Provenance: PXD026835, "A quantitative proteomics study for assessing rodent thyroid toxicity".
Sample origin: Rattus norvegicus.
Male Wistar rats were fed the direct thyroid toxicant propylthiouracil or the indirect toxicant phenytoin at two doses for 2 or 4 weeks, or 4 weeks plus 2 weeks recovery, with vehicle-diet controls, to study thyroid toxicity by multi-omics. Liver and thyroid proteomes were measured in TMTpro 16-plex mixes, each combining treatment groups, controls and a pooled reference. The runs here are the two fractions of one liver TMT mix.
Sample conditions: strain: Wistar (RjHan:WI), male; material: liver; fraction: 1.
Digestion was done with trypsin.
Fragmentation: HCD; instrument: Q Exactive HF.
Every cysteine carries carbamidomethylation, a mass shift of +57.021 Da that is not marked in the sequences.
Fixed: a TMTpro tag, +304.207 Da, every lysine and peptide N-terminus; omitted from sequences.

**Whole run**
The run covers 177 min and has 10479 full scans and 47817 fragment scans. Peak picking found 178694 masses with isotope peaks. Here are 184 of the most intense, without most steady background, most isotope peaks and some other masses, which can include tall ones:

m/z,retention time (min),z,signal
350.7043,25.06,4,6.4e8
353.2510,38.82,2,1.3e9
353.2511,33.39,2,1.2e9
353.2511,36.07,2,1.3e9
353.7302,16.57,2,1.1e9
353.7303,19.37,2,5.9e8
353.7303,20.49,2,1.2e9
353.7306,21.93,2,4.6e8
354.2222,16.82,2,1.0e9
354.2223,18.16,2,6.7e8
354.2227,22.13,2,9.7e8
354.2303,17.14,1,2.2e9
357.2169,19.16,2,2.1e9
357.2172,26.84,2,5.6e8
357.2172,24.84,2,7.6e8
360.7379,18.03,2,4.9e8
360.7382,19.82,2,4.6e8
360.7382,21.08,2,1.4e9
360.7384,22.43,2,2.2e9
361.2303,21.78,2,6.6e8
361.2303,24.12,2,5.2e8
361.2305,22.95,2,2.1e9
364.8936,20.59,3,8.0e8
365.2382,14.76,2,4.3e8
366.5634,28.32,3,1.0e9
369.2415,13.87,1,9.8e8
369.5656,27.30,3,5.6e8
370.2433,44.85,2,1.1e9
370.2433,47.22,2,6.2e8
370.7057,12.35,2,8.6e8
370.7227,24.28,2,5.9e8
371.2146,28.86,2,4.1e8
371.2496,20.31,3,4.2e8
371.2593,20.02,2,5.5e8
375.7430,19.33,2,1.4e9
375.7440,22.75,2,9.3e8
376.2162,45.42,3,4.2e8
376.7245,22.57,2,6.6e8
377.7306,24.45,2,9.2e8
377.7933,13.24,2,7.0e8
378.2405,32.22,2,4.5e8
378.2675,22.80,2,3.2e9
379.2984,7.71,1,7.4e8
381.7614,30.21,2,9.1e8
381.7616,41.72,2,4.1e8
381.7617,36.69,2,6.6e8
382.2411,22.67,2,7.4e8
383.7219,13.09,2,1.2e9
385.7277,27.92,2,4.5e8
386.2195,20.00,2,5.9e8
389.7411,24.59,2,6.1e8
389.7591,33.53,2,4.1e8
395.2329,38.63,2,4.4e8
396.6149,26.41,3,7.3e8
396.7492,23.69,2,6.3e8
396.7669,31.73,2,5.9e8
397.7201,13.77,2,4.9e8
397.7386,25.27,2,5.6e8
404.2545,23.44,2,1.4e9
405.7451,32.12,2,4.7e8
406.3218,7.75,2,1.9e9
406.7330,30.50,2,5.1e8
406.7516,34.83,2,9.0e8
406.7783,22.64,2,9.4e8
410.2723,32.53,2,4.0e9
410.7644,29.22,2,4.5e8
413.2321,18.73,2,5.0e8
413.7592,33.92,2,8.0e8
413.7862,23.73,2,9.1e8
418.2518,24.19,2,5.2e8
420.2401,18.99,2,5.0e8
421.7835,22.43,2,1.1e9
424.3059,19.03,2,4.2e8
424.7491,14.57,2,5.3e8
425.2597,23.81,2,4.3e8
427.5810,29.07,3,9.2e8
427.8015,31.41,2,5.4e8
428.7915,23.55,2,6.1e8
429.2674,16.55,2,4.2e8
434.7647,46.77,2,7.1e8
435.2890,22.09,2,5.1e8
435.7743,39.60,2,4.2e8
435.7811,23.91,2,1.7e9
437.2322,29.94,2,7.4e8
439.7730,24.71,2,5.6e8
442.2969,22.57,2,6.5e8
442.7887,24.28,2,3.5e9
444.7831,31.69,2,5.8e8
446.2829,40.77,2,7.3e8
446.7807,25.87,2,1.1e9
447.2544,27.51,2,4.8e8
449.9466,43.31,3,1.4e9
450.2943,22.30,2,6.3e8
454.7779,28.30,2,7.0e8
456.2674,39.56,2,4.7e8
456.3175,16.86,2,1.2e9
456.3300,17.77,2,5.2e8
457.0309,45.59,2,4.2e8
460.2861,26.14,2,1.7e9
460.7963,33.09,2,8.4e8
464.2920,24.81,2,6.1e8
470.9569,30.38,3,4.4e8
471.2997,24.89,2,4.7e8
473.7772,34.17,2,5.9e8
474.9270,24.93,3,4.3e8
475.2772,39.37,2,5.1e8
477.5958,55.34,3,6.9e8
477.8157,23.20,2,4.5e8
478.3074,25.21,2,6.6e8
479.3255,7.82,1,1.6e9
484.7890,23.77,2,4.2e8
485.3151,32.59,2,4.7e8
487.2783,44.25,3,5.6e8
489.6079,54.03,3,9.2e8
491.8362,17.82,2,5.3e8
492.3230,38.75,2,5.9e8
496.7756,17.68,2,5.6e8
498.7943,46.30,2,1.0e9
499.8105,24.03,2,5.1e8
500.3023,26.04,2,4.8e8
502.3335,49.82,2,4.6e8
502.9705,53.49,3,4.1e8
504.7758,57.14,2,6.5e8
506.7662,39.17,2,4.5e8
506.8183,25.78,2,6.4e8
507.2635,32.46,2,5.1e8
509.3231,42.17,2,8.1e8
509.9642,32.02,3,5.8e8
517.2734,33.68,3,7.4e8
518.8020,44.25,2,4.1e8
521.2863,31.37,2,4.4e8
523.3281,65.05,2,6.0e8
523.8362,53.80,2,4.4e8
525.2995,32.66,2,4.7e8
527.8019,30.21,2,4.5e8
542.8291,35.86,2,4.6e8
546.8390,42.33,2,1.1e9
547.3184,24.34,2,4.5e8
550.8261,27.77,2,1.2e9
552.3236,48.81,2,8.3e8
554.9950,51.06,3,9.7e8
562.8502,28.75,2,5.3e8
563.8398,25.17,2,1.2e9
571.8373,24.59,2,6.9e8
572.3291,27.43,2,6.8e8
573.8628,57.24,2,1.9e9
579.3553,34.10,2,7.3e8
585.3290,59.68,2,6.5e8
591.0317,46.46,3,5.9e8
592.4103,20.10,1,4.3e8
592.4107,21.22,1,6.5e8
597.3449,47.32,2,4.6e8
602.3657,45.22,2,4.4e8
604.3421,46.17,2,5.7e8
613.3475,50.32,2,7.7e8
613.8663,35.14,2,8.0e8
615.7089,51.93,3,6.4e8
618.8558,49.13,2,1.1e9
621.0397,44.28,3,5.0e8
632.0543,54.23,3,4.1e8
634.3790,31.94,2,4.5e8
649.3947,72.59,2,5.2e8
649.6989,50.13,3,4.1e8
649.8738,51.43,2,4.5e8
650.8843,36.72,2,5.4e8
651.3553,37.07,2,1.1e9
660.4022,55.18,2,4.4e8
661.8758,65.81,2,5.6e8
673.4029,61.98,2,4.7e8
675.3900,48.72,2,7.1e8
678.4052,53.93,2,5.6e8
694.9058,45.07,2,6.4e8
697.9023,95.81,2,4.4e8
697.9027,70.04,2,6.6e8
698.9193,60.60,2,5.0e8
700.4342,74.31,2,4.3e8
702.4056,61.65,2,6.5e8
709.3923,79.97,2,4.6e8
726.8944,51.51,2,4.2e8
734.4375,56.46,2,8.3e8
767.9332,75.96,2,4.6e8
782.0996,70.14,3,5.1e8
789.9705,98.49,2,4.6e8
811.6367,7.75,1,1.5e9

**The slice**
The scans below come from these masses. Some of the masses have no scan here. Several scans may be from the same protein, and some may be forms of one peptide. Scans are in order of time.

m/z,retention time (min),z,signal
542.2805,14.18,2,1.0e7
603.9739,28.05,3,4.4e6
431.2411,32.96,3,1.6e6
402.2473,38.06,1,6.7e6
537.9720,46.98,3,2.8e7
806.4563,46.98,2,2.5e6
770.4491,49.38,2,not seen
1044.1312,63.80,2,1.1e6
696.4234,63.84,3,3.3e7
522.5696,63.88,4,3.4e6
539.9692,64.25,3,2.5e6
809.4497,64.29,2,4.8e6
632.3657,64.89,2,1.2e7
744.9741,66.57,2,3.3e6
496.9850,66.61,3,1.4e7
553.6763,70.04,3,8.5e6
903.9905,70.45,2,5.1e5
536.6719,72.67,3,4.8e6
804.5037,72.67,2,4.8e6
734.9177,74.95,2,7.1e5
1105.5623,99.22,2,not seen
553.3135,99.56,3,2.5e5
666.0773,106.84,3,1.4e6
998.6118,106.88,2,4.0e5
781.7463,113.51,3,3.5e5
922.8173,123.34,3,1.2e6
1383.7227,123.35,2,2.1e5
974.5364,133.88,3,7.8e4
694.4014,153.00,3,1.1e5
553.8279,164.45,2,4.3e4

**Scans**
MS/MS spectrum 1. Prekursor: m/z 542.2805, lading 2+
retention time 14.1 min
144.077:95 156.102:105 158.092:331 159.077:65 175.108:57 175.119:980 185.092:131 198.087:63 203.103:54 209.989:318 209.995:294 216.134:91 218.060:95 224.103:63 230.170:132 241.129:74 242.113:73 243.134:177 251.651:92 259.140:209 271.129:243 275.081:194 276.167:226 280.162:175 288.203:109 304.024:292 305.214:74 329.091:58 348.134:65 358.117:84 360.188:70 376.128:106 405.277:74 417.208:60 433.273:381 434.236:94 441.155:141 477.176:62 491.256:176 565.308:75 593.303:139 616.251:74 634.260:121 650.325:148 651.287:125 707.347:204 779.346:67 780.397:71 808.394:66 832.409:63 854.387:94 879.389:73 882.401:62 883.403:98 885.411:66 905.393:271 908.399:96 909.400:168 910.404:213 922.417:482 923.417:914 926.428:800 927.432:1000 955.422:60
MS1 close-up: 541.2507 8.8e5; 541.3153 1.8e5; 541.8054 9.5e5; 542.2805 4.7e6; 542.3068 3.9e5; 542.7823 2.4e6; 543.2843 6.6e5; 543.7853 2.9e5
Best hit: QCGGTTR
How sure: firm
Not ruled out: nothing close
From: Amine oxidase [flavin-containing] B (Maob, P19643)
What each peak is: y1-NH3+ 158.09, y1+ 175.12, y2-NH3+ 259.14, CGG internal 275.08, y2+ 276.17, cleaved tag 305.21, y3-NH3+ 360.19, CGGT internal 376.13, a1+ 405.28, y4-NH3+ 417.21, b1+ 433.27, y4+ 434.24, y5+ 491.26, a2+ 565.31, b2+ 593.30, y6-NH3+ 634.26, b3+ 650.33, y6+ 651.29, b4+ 707.35, a5+ 780.40, b5+ 808.39

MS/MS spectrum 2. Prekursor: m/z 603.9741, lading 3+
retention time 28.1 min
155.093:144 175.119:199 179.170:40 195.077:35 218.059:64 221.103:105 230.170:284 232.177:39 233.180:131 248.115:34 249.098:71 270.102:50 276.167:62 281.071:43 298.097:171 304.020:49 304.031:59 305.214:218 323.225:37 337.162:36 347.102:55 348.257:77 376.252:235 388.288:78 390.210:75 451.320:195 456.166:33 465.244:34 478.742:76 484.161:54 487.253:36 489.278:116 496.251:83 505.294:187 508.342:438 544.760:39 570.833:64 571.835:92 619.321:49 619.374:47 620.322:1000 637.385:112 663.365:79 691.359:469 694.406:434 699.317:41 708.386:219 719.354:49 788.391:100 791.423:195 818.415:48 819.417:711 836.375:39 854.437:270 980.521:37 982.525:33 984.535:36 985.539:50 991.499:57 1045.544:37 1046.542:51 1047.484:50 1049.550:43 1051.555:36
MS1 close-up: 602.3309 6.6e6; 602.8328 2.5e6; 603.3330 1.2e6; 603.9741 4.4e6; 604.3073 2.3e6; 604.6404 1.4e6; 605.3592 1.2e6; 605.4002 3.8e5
Best hit: AEDAQHCGEGK
How sure: firm
Not ruled out: nothing close
From: Sodium-coupled neutral amino acid transporter 3 (Slc38a3, Q9JHZ9)
What each peak is: CG internal 218.06, HC-CO internal 270.10, HC internal 298.10, cleaved tag 305.21, AQH internal 337.16, CGE internal 347.10, a1+ 348.26, b1+ 376.25, y1+ 451.32, b6++ 478.74, HCGE internal 484.16, y6++ 496.25, b2+ 505.29, y2+ 508.34, y3-H2O+ 619.37, b3+ 620.32, y3+ 637.39, a4+ 663.37, b4+ 691.36, y4+ 694.41, a5+ 791.42, b5+ 819.42, y5+ 854.44, y6+ 991.50

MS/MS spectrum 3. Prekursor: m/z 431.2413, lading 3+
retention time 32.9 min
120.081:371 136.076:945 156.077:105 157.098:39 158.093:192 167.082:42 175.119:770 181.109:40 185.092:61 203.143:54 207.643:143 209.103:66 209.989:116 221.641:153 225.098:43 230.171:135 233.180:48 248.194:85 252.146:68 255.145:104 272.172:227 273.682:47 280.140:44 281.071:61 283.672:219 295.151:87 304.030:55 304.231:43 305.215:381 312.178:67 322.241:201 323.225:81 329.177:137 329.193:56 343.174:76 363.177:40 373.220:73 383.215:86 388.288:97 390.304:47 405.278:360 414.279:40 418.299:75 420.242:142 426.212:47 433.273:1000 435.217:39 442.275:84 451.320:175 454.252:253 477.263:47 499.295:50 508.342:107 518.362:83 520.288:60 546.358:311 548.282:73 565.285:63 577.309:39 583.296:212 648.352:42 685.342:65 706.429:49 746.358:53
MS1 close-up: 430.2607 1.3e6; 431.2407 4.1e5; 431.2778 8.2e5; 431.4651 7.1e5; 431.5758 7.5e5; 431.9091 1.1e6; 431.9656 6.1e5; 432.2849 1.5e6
Best hit: QLYEAAHR
How sure: firm
Not ruled out: nothing close
From: Malonyl-CoA-acyl carrier protein transacylase (Mcat, D3ZPF2)
What each peak is: Imm-Y 136.08, y1-NH3+ 158.09, y1+ 175.12, AH-CO internal 181.11, AH internal 209.10, AAH internal 280.14, y2-NH3+ 295.15, cleaved tag 305.22, y2+ 312.18, y3+ 383.22, a1+ 405.28, b1+ 433.27, y4+ 454.25, a2+ 518.36, b2+ 546.36, y5-H2O+ 565.29, y5+ 583.30, y6+ 746.36

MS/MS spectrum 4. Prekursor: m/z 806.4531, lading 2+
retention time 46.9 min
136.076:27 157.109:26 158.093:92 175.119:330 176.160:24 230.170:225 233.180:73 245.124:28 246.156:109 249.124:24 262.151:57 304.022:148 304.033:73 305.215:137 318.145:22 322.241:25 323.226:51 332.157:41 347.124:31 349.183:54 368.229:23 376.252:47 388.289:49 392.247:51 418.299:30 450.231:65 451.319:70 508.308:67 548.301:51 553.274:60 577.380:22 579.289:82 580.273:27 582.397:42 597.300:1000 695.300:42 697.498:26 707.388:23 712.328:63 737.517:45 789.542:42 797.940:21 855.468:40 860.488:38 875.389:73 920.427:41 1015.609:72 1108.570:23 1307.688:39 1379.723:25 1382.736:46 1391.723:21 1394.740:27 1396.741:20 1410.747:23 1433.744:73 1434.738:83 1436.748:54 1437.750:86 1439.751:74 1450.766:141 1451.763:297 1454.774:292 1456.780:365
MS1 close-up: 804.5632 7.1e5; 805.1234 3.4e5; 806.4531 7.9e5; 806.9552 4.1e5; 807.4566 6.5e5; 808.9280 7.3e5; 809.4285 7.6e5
Best hit: KYDFTSSR
How sure: firm
Not ruled out: nothing close
From: Very-long-chain enoyl-CoA reductase (Tecr, Q64232)
What each peak is: Imm-Y 136.08, y1-H2O+ 157.11, y1-NH3+ 158.09, y1+ 175.12, y2-NH3+ 245.12, y2+ 262.15, cleaved tag 305.22, y3-NH3+ 332.16, y3+ 349.18, y4+ 450.23, y5-H2O+ 579.29, y5-NH3+ 580.27, y5+ 597.30, y6-NH3+ 695.30, y6+ 712.33, b1+ 737.52, precursor-NH3++ 797.94, y7+ 875.39, b3+ 1015.61

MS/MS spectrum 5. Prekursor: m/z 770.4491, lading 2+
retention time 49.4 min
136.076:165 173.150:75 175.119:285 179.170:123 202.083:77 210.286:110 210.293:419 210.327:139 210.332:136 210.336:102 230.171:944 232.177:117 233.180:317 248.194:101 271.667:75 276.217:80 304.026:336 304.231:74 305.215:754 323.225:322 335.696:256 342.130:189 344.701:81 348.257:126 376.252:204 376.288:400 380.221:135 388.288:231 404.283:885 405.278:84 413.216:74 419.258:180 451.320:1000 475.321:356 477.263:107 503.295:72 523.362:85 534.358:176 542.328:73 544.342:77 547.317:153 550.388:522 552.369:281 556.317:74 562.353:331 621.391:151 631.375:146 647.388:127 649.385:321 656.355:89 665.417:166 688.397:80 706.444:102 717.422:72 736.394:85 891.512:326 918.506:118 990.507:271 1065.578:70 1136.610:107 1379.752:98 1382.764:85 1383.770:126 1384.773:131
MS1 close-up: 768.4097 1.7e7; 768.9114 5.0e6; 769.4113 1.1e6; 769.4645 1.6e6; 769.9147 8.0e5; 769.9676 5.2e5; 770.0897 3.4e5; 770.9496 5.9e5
Best hit: VASSPEDVK
How sure: firm
Not ruled out: nothing close
From: Small ribosomal subunit protein mS27 (Mrps27, D4A3E8)
What each peak is: cleaved tag 305.22, PED internal 342.13, a1+ 376.29, b1+ 404.28, y1+ 451.32, b2+ 475.32, a3+ 534.36, b3-H2O+ 544.34, y2+ 550.39, b3+ 562.35, a4+ 621.39, b4-H2O+ 631.38, b4+ 649.39, y3+ 665.42, y5+ 891.51, b7+ 990.51, y7+ 1065.58, y8+ 1136.61

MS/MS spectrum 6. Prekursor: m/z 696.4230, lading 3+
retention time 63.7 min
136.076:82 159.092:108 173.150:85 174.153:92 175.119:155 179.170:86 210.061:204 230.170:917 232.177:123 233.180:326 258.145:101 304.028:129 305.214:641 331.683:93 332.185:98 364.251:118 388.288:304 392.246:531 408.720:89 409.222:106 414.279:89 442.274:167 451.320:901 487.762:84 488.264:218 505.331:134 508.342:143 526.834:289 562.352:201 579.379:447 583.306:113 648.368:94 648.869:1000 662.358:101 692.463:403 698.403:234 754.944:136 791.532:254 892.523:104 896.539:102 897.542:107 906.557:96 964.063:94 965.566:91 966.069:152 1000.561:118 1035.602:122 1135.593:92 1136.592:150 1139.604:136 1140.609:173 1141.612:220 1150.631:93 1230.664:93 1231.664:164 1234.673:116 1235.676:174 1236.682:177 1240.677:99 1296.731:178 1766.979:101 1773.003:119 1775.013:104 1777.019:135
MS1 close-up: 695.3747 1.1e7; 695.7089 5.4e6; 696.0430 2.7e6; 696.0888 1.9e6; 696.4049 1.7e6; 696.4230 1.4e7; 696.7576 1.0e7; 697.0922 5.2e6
Best hit: SLKDEDVLQK
How sure: firm
Not ruled out: nothing close
From: Very-long-chain enoyl-CoA reductase (Tecr, Q64232)
What each peak is: cleaved tag 305.21, a1+ 364.25, b1+ 392.25, y1+ 451.32, b2+ 505.33, b4++ 526.83, y2-NH3+ 562.35, y2+ 579.38, b6++ 648.87, y3+ 692.46, b7++ 698.40, b8++ 754.94, y4+ 791.53, y5+ 906.56, y6+ 1035.60, y7+ 1150.63, b6+ 1296.73

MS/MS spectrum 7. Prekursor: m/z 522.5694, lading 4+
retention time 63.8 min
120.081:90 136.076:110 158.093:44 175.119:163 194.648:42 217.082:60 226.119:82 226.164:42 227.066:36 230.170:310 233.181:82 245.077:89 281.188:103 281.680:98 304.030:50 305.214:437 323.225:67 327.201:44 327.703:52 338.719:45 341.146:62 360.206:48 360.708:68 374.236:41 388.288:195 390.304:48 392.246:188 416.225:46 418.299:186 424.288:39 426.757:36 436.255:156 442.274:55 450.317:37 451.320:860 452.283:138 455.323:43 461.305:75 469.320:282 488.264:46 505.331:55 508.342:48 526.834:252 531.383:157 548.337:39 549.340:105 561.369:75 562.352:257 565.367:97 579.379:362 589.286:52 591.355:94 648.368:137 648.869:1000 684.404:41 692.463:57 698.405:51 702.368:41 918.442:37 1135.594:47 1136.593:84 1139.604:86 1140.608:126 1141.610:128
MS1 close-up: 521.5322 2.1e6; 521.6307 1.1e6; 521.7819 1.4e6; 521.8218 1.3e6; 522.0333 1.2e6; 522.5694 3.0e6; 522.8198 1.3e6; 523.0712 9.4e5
The same neutral mass as scan 6, at another charge and at about the same time. Recurring here: scan 6's b1+, b2+, b4++, b6++, b7++, y1+, y2+ and y3+.
Best hit: SLKDEDVLQK
How sure: firm
Not ruled out: nothing close
From: Very-long-chain enoyl-CoA reductase (Tecr, Q64232)
What each peak is: DE-CO internal 217.08, y1++ 226.16, DE-H2O internal 227.07, DE internal 245.08, y2-NH3++ 281.68, cleaved tag 305.21, b1+ 392.25, y1+ 451.32, b3++ 469.32, b2+ 505.33, b4++ 526.83, KD internal 548.34, y2-H2O+ 561.37, y2-NH3+ 562.35, y2+ 579.38, b5++ 591.36, b6++ 648.87, y3+ 692.46, b7++ 698.41

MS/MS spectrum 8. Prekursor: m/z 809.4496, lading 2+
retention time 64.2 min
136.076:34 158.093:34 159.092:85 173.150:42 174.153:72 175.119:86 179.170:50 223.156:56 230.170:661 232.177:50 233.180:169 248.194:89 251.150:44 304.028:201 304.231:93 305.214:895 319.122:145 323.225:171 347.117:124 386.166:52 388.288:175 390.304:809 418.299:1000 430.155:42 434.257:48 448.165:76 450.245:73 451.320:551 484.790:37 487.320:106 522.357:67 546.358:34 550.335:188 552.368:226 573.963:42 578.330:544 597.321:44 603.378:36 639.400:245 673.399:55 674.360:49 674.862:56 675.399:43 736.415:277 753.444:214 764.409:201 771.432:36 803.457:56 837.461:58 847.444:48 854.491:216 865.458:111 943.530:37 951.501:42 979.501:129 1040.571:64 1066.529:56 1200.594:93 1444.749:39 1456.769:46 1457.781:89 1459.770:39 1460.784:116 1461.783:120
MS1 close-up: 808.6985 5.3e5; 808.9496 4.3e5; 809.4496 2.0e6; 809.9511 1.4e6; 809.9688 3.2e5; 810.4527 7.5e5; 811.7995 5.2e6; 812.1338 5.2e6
Best hit: ICWTNSTK
How sure: firm
Not ruled out: nothing close
From: Amine oxidase [flavin-containing] B (Maob, P19643)
What each peak is: Imm-W 159.09, cleaved tag 305.21, CW-CO internal 319.12, CW internal 347.12, a1+ 390.30, b1+ 418.30, CWT-H2O internal 430.16, CWT internal 448.17, y1+ 451.32, a2+ 550.34, y2+ 552.37, b2+ 578.33, y3+ 639.40, a3+ 736.42, y4+ 753.44, b3+ 764.41, y5-NH3+ 837.46, b4-H2O+ 847.44, y5+ 854.49, b4+ 865.46, a5+ 951.50, b5+ 979.50, y6+ 1040.57, b6+ 1066.53, y7+ 1200.59

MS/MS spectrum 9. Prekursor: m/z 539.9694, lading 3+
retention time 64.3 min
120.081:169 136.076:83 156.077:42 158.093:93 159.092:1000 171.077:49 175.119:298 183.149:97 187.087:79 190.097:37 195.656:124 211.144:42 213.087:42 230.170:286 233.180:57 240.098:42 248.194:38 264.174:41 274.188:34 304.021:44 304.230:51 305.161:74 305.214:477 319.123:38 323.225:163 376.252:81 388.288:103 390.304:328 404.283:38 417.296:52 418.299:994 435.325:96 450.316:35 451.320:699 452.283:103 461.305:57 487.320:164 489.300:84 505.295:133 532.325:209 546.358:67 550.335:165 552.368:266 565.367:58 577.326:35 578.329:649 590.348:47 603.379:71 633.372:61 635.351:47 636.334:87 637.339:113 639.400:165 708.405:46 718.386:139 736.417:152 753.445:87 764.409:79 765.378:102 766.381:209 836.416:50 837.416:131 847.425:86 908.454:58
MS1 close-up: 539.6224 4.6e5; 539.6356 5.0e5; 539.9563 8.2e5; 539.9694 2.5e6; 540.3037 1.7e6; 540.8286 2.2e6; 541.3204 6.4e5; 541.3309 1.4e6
The same neutral mass as scan 8, in a different charge state and at about the same time. Recurring here: that scan's b1+, b2+, b3+, y1+, y2+, y3+ and y4+.
Best hit: ICWTNSTK
How sure: firm
Not ruled out: nothing close
From: Amine oxidase [flavin-containing] B (Maob, P19643)
What each peak is: Imm-W 159.09, cleaved tag 305.21, a1+ 390.30, b1+ 418.30, y1+ 451.32, a2+ 550.34, y2+ 552.37, b2+ 578.33, y3+ 639.40, a3+ 736.42, y4+ 753.45, b3+ 764.41

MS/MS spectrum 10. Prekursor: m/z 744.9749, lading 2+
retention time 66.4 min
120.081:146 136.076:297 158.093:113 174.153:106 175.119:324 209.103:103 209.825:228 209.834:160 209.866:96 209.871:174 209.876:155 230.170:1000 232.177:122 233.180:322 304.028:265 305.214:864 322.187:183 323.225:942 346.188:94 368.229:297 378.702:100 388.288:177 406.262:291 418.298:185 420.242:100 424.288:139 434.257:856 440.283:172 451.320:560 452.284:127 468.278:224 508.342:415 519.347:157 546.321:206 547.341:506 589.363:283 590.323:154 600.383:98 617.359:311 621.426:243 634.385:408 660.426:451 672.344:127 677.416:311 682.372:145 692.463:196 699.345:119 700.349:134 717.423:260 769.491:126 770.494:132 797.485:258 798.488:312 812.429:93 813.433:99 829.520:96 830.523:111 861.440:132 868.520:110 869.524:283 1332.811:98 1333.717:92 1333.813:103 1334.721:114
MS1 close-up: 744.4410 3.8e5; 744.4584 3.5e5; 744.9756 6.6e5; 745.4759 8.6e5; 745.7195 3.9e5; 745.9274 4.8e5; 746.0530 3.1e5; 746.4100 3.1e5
Best hit: EILHAIGK
How sure: firm
Not ruled out: nothing close
From: Amine oxidase [flavin-containing] B (Maob, P19643)
What each peak is: cleaved tag 305.21, LHA internal 322.19, a1+ 406.26, b1+ 434.26, y1+ 451.32, y2+ 508.34, a2+ 519.35, b2+ 547.34, y3+ 621.43, b3+ 660.43, y4+ 692.46, a4+ 769.49, b4+ 797.49, y5+ 829.52, b5+ 868.52

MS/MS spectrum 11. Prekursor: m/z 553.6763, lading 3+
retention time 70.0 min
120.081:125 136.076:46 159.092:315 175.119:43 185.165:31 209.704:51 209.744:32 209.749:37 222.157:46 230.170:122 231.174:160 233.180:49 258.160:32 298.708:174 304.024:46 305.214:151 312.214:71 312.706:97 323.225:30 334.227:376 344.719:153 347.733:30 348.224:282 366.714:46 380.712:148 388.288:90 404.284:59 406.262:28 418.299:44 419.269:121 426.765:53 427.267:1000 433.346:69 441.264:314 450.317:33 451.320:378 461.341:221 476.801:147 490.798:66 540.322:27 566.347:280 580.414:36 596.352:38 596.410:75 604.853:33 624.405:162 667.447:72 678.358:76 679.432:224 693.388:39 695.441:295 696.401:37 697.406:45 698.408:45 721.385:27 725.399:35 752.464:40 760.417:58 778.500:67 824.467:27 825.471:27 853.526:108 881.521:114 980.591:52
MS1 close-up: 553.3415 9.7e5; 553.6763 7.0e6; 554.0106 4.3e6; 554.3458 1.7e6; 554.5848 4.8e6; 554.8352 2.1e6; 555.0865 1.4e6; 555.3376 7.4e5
Best hit: none found

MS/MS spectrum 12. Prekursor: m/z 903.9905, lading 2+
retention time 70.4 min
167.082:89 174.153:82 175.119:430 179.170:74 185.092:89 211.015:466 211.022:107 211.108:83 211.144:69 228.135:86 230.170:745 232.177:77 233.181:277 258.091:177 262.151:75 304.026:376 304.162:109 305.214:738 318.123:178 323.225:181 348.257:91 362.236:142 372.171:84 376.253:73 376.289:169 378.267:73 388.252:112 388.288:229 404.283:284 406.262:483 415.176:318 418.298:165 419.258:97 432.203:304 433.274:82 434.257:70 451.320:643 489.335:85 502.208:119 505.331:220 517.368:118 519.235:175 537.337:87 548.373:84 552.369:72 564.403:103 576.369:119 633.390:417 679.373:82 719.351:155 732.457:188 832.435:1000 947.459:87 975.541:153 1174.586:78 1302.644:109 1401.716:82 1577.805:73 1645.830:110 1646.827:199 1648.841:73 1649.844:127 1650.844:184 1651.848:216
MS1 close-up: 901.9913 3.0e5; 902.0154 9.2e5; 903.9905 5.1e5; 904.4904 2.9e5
Best hit: TVQVQDLSISPCR
How sure: firm
Not ruled out: nothing close
From: Lymphatic vessel endothelial hyaluronan receptor 1 (Lyve1, A0ABK0LFD9)
What each peak is: y1+ 175.12, cleaved tag 305.21, y2-NH3+ 318.12, a1+ 378.27, b1+ 406.26, y3-NH3+ 415.18, y3+ 432.20, y4-NH3+ 502.21, b2+ 505.33, y4+ 519.24, b3+ 633.39, y6+ 719.35, b4+ 732.46, y7+ 832.44, y8+ 947.46, b6+ 975.54, y10+ 1174.59, y11+ 1302.64, y12+ 1401.72

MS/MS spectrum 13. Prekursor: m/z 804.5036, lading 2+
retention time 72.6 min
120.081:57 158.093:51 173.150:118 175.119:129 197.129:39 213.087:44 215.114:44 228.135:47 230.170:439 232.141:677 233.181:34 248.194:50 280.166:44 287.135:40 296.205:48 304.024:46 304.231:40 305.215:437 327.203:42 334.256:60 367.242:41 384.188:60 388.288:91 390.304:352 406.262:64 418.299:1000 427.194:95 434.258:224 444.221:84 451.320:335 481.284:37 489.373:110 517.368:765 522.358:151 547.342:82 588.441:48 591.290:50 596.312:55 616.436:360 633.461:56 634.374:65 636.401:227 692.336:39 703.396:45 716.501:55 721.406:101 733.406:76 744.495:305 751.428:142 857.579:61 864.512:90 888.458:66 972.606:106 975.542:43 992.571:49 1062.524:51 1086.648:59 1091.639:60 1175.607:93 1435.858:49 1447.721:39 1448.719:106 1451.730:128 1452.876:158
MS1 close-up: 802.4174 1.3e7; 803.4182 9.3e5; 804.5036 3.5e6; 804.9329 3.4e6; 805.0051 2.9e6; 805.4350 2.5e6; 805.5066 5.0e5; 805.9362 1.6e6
Best hit: LVVQIDNAK
How sure: firm
Not ruled out: nothing close
What each peak is: VQ internal 228.14, cleaved tag 305.22, VVQ internal 327.20, a1+ 390.30, b1+ 418.30, y1+ 451.32, a2+ 489.37, b2+ 517.37, y2+ 522.36, a3+ 588.44, b3+ 616.44, y3+ 636.40, a4+ 716.50, b4+ 744.50, y4+ 751.43, b5+ 857.58, y5+ 864.51, b6+ 972.61, y6-NH3+ 975.54, y6+ 992.57, b7+ 1086.65, y7+ 1091.64
Probable co-eluting peptide: ELSSPVTFPDGR, 2+, precursor 804.93. Ions: y1+ 175.12, y2+ 232.14, y4+ 444.22, b2+ 547.34, y5+ 591.29, b3+ 634.37, y6+ 692.34, b4+ 721.41, y8+ 888.46, y10+ 1062.52, y11+ 1175.61

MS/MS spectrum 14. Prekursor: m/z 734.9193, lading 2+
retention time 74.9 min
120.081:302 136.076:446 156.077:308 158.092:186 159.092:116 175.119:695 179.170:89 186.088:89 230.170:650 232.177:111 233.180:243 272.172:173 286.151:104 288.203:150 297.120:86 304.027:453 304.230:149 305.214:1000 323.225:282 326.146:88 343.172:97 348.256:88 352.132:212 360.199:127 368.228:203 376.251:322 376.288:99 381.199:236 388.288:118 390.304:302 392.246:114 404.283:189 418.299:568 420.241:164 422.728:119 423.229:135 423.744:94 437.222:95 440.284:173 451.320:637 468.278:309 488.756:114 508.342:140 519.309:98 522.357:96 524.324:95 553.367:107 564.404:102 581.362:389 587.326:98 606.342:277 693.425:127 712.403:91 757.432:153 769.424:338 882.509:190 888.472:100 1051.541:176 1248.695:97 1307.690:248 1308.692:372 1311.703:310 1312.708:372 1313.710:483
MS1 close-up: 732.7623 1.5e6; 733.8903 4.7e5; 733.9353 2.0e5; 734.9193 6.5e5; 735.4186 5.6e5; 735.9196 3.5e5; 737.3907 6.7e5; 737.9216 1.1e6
Best hit: LYMGLVQGQR
How sure: firm
Not ruled out: nothing close
From: Metabolism of cobalamin associated A (Mmaa, A0ABK0LT57)
What each peak is: Imm-Y 136.08, y1-NH3+ 158.09, y1+ 175.12, y2-NH3+ 286.15, cleaved tag 305.21, y3-NH3+ 343.17, YMG internal 352.13, y3+ 360.20, a1+ 390.30, b1+ 418.30, a2+ 553.37, b2+ 581.36, y5+ 587.33, b3+ 712.40, y7+ 757.43, b4+ 769.42, b5+ 882.51, y8+ 888.47, y9+ 1051.54

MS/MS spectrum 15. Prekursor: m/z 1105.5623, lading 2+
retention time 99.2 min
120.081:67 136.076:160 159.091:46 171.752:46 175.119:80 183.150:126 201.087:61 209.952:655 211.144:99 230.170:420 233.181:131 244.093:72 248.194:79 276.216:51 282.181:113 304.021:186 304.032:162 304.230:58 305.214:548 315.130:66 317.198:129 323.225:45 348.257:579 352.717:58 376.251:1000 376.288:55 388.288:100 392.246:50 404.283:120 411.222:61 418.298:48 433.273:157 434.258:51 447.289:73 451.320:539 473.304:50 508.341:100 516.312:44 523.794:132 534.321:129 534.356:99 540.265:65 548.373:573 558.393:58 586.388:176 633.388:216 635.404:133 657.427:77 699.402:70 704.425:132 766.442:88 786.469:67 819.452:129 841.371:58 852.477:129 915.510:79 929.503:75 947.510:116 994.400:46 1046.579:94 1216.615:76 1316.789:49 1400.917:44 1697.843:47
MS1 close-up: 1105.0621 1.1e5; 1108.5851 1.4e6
Best hit: APLAEEWDYMTM[+15.9949]K picked at isotope +1
How sure: good
Not ruled out: nothing close
From: Amine oxidase [flavin-containing] B (Maob, P19643)
What each peak is: Imm-Y 136.08, Imm-W 159.09, PLA internal 282.18, cleaved tag 305.21, a1+ 348.26, b1+ 376.25, PLAE internal 411.22, y1+ 451.32, b2+ 473.30, y2-CH4SO+ 534.36, PLAEE internal 540.27, a3+ 558.39, b3+ 586.39, y3-CH4SO+ 635.40, b4+ 657.43, y3+ 699.40, y4-CH4SO+ 766.44, b5+ 786.47, b6+ 915.51, y5-CH4SO+ 929.50, b8+ 1216.62

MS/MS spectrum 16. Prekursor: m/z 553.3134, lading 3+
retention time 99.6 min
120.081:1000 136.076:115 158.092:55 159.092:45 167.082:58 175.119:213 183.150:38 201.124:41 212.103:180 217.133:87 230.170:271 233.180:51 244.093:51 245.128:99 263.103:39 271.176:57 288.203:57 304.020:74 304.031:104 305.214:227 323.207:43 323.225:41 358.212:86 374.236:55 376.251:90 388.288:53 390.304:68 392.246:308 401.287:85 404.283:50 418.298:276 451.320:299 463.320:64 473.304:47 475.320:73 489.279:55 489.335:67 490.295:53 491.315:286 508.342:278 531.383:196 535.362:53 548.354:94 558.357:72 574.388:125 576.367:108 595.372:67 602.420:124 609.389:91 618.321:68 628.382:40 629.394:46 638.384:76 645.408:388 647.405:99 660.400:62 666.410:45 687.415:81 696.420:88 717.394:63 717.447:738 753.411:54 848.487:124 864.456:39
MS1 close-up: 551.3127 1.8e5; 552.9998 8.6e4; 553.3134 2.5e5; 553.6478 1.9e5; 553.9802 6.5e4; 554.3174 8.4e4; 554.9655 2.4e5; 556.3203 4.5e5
Best hit: ALSAFFVENSLR
How sure: firm
Not ruled out: nothing close
From: Conserved oligomeric Golgi complex subunit 6 (Cog6, Q68FP9)
What each peak is: Imm-F 120.08, y1-NH3+ 158.09, y1+ 175.12, y2-NH3+ 271.18, y2+ 288.20, cleaved tag 305.21, y3-NH3+ 358.21, b1+ 376.25, y4+ 489.28, b2+ 489.34, b3-H2O+ 558.36, b3+ 576.37, y5+ 618.32, b4-H2O+ 629.39, b4+ 647.41, y6+ 717.39, y7+ 864.46

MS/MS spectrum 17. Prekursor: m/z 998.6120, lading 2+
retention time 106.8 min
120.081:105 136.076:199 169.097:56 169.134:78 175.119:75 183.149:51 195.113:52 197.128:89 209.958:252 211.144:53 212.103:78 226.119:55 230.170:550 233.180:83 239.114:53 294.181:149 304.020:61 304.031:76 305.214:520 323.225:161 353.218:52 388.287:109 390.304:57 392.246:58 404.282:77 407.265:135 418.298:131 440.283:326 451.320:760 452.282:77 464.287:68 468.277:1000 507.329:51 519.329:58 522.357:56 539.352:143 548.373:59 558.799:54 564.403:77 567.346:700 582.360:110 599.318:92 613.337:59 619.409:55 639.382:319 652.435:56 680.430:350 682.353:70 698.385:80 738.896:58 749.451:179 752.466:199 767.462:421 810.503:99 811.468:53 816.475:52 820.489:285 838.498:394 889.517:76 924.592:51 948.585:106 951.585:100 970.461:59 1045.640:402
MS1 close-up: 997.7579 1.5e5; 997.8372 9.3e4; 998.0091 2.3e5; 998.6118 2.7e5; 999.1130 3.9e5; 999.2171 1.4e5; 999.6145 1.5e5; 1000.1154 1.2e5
Best hit: YVISAIPPVLGMK
How sure: firm
Not ruled out: nothing close
From: Amine oxidase [flavin-containing] B (Maob, P19643)
What each peak is: Imm-Y 136.08, PV-CO internal 169.13, IP-CO internal 183.15, PP internal 195.11, PV internal 197.13, IP internal 211.14, PPV internal 294.18, cleaved tag 305.21, IPPV internal 407.27, a1+ 440.28, y1+ 451.32, PPVLG internal 464.29, b1+ 468.28, a2+ 539.35, b2+ 567.35, y2+ 582.36, y3+ 639.38, a3+ 652.44, b3+ 680.43, b4-H2O+ 749.45, y4+ 752.47, b4+ 767.46, a5+ 810.50, b5-H2O+ 820.49, b5+ 838.50, y6+ 948.59, b6+ 951.59, y7+ 1045.64

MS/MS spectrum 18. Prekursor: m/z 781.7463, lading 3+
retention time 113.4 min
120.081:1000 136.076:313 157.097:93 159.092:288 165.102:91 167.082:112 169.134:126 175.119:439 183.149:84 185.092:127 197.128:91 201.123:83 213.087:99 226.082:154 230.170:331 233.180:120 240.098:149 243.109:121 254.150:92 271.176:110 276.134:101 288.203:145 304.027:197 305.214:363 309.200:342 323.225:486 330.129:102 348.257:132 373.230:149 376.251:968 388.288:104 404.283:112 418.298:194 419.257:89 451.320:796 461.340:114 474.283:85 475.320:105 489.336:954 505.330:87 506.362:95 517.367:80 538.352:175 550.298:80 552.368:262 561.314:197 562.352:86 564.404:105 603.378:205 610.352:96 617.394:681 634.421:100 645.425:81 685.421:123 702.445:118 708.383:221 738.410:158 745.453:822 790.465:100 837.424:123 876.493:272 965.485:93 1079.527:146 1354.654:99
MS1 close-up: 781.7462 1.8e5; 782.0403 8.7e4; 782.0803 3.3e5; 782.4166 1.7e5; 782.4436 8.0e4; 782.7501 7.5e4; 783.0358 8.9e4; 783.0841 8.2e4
Best hit: AIQQMLFQNQEFSWLR
How sure: firm
Not ruled out: nothing close
From: Sodium-coupled neutral amino acid transporter 3 (Slc38a3, Q9JHZ9)
What each peak is: Imm-F 120.08, Imm-W 159.09, y1+ 175.12, QN internal 243.11, y2-NH3+ 271.18, FQ internal 276.13, y2+ 288.20, cleaved tag 305.21, a1+ 348.26, b1+ 376.25, a2+ 461.34, y3+ 474.28, b2+ 489.34, y4+ 561.31, b3+ 617.39, y5+ 708.38, b4+ 745.45, y6+ 837.42, b5+ 876.49, y7+ 965.49, y8+ 1079.53, y10+ 1354.65

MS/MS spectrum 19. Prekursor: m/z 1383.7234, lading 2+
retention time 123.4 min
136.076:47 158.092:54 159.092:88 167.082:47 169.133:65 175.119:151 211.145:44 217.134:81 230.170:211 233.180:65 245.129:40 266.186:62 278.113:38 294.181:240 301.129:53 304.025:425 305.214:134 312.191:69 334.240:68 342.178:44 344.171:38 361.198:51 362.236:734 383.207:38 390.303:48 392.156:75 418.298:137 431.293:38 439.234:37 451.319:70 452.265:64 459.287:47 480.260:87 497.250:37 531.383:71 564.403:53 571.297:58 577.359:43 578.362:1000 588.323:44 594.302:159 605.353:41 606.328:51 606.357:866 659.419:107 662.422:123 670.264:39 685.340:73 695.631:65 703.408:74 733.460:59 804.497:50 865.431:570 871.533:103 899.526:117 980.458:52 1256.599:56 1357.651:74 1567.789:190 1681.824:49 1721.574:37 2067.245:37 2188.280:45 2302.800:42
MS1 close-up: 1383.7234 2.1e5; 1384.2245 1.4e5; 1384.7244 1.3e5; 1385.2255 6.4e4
Best hit: GPFPPVWNPITYLDYNNLWR
How sure: firm
Not ruled out: nothing close
From: Amine oxidase [flavin-containing] B (Maob, P19643)
What each peak is: Imm-Y 136.08, y1-NH3+ 158.09, Imm-W 159.09, y1+ 175.12, PI internal 211.15, PF-CO internal 217.13, PF internal 245.13, YN internal 278.11, PPV internal 294.18, WN internal 301.13, cleaved tag 305.21, PIT internal 312.19, a1+ 334.24, PFP internal 342.18, y2-NH3+ 344.17, y2+ 361.20, b1+ 362.24, PVW internal 383.21, YNN internal 392.16, a2+ 431.29, PFPP internal 439.23, b2+ 459.29, PPVW internal 480.26, PVWN internal 497.25, y4-NH3+ 571.30, a3+ 578.36, y4+ 588.32, PPVWN internal 594.30, b3+ 606.36, y5-NH3+ 685.34, b4+ 703.41, y6+ 865.43, a6+ 871.53, b6+ 899.53, y7+ 980.46, y9+ 1256.60, y10+ 1357.65, y12+ 1567.79, y13+ 1681.82

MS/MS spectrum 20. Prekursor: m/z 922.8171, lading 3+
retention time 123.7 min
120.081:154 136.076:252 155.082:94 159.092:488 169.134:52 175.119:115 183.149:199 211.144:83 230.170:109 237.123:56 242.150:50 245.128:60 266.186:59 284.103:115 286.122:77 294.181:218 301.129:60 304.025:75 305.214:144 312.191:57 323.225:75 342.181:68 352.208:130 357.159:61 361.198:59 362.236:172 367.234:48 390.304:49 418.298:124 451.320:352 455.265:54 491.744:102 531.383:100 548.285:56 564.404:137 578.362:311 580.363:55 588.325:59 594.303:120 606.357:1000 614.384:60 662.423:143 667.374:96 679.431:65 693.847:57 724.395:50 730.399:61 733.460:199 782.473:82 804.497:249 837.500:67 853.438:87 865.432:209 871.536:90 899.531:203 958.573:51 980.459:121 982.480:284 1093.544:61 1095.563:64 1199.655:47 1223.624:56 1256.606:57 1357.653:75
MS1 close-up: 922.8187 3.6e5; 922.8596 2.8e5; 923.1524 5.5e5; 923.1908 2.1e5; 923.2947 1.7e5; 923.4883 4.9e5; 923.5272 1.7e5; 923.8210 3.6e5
The same neutral mass as scan 19, in a different charge state and at about the same time. Recurring here: that scan's b6+, y1+, y2+, y4+, y6+, y7+, y9+ and y10+.
Best hit: GPFPPVWNPITYLDYNNLWR
How sure: firm
Not ruled out: nothing close
From: Amine oxidase [flavin-containing] B (Maob, P19643)
What each peak is: Imm-F 120.08, Imm-Y 136.08, Imm-W 159.09, y1+ 175.12, PI-CO internal 183.15, PI internal 211.14, PF internal 245.13, PPV internal 294.18, WN internal 301.13, cleaved tag 305.21, PIT internal 312.19, PFP internal 342.18, y2+ 361.20, b1+ 362.24, a3+ 578.36, y4+ 588.33, PPVWN internal 594.30, b3+ 606.36, y6+ 865.43, a6+ 871.54, b6+ 899.53, y7+ 980.46, y8+ 1093.54, b8+ 1199.66, y9+ 1256.61, y10+ 1357.65

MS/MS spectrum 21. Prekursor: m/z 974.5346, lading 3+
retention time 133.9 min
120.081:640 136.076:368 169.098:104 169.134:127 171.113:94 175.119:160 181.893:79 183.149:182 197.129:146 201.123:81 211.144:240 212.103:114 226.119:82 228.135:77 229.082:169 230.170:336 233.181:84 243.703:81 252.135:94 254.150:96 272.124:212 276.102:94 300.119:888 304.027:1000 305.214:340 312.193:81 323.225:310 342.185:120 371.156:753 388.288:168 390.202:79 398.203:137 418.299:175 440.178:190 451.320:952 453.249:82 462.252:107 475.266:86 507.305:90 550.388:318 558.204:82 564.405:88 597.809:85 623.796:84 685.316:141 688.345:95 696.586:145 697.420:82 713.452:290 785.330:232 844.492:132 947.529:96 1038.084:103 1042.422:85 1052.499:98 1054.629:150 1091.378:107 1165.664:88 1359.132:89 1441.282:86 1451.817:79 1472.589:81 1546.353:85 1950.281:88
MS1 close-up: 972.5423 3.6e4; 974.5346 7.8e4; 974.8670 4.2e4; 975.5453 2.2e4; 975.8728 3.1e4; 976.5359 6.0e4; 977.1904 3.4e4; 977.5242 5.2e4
Best hit: unassigned

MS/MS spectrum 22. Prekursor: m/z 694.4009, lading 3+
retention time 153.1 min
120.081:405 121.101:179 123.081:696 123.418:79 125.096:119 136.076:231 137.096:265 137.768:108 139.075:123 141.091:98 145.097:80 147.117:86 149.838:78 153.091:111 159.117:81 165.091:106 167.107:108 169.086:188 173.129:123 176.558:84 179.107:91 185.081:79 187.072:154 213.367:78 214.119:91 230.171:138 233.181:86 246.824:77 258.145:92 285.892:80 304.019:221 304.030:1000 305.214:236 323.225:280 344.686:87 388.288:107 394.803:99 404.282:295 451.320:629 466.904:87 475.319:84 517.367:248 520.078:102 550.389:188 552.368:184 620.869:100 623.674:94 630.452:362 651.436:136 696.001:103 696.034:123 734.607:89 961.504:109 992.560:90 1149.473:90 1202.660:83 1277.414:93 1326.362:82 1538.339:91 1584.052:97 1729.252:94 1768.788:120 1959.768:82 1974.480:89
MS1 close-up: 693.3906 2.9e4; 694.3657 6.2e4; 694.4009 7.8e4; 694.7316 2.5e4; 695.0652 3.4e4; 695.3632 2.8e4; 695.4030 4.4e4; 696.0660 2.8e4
Best hit: unassigned

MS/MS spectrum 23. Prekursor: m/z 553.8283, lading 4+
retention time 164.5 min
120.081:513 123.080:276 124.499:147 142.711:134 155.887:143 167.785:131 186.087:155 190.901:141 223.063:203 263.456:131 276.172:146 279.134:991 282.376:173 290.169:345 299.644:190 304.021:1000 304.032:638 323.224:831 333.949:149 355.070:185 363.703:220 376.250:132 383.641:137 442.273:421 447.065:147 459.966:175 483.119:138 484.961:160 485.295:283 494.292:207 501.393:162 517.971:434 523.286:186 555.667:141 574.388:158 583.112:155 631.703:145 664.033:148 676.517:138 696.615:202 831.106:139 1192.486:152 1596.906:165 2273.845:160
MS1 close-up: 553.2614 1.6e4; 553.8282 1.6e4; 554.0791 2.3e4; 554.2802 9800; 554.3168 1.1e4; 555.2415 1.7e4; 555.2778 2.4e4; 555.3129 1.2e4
Best hit: GVLIWNASPSQKFR picked at isotope +1
How sure: speculative
Not ruled out: nothing close
From: Lymphatic vessel endothelial hyaluronan receptor 1 (Lyve1, A0ABK0LFD9), if the peptide is right
What each peak is: Imm-F 120.08, y5++ 485.30, b3+ 574.39

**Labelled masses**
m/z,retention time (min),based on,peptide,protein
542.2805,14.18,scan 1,QCGGTTR,Maob
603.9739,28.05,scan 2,AEDAQHCGEGK,Slc38a3
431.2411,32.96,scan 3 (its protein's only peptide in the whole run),QLYEAAHR,Mcat (rests on one peptide)
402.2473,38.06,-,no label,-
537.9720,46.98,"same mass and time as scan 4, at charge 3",KYDFTSSR,Tecr
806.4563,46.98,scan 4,KYDFTSSR,Tecr
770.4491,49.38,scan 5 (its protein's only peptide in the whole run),VASSPEDVK,Mrps27 (rests on one peptide)
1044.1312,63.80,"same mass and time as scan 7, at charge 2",SLKDEDVLQK,Tecr
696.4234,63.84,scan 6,SLKDEDVLQK,Tecr
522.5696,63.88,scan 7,SLKDEDVLQK,Tecr
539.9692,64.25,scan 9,ICWTNSTK,Maob
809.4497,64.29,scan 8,ICWTNSTK,Maob
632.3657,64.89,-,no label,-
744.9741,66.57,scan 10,EILHAIGK,Maob
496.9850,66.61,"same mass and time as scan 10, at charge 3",EILHAIGK,Maob
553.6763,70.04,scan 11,no label,-
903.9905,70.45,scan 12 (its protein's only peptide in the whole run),TVQVQDLSISPCR,Lyve1 (rests on one peptide)
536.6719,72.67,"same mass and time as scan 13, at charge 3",LVVQIDNAK,-
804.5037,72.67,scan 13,LVVQIDNAK,-
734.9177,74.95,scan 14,LYMGLVQGQR,Mmaa
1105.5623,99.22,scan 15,APLAEEWDYMTM[+15.9949]K picked at isotope +1,Maob
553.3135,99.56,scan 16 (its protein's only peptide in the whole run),ALSAFFVENSLR,Cog6 (rests on one peptide)
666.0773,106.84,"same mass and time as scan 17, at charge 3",YVISAIPPVLGMK,Maob
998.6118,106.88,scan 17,YVISAIPPVLGMK,Maob
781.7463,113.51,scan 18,AIQQMLFQNQEFSWLR,Slc38a3
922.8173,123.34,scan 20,GPFPPVWNPITYLDYNNLWR,Maob
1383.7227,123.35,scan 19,GPFPPVWNPITYLDYNNLWR,Maob
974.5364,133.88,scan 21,no label,-
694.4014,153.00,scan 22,no label,-
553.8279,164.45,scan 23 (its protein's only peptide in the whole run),GVLIWNASPSQKFR picked at isotope +1 (only a guess),"Lyve1, if the peptide is right (rests on one peptide)"

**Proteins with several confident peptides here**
- Scans 1, 8, 9, 10, 15, 17, 19 and 20: 6 peptides of Amine oxidase [flavin-containing] B (Maob, P19643). These scans cover residues 101-120, 137-149, 155-162, 191-197, 259-271 and 449-456 of its 520 residues.
- Scans 2 and 18: 2 peptides of Sodium-coupled neutral amino acid transporter 3 (Slc38a3, Q9JHZ9). These scans cover residues 35-45 and 391-406 of its 504 residues.
- Scans 4, 6 and 7: 2 peptides of Very-long-chain enoyl-CoA reductase (Tecr, Q64232). These scans cover residues 58-67 and 116-123 of its 308 residues.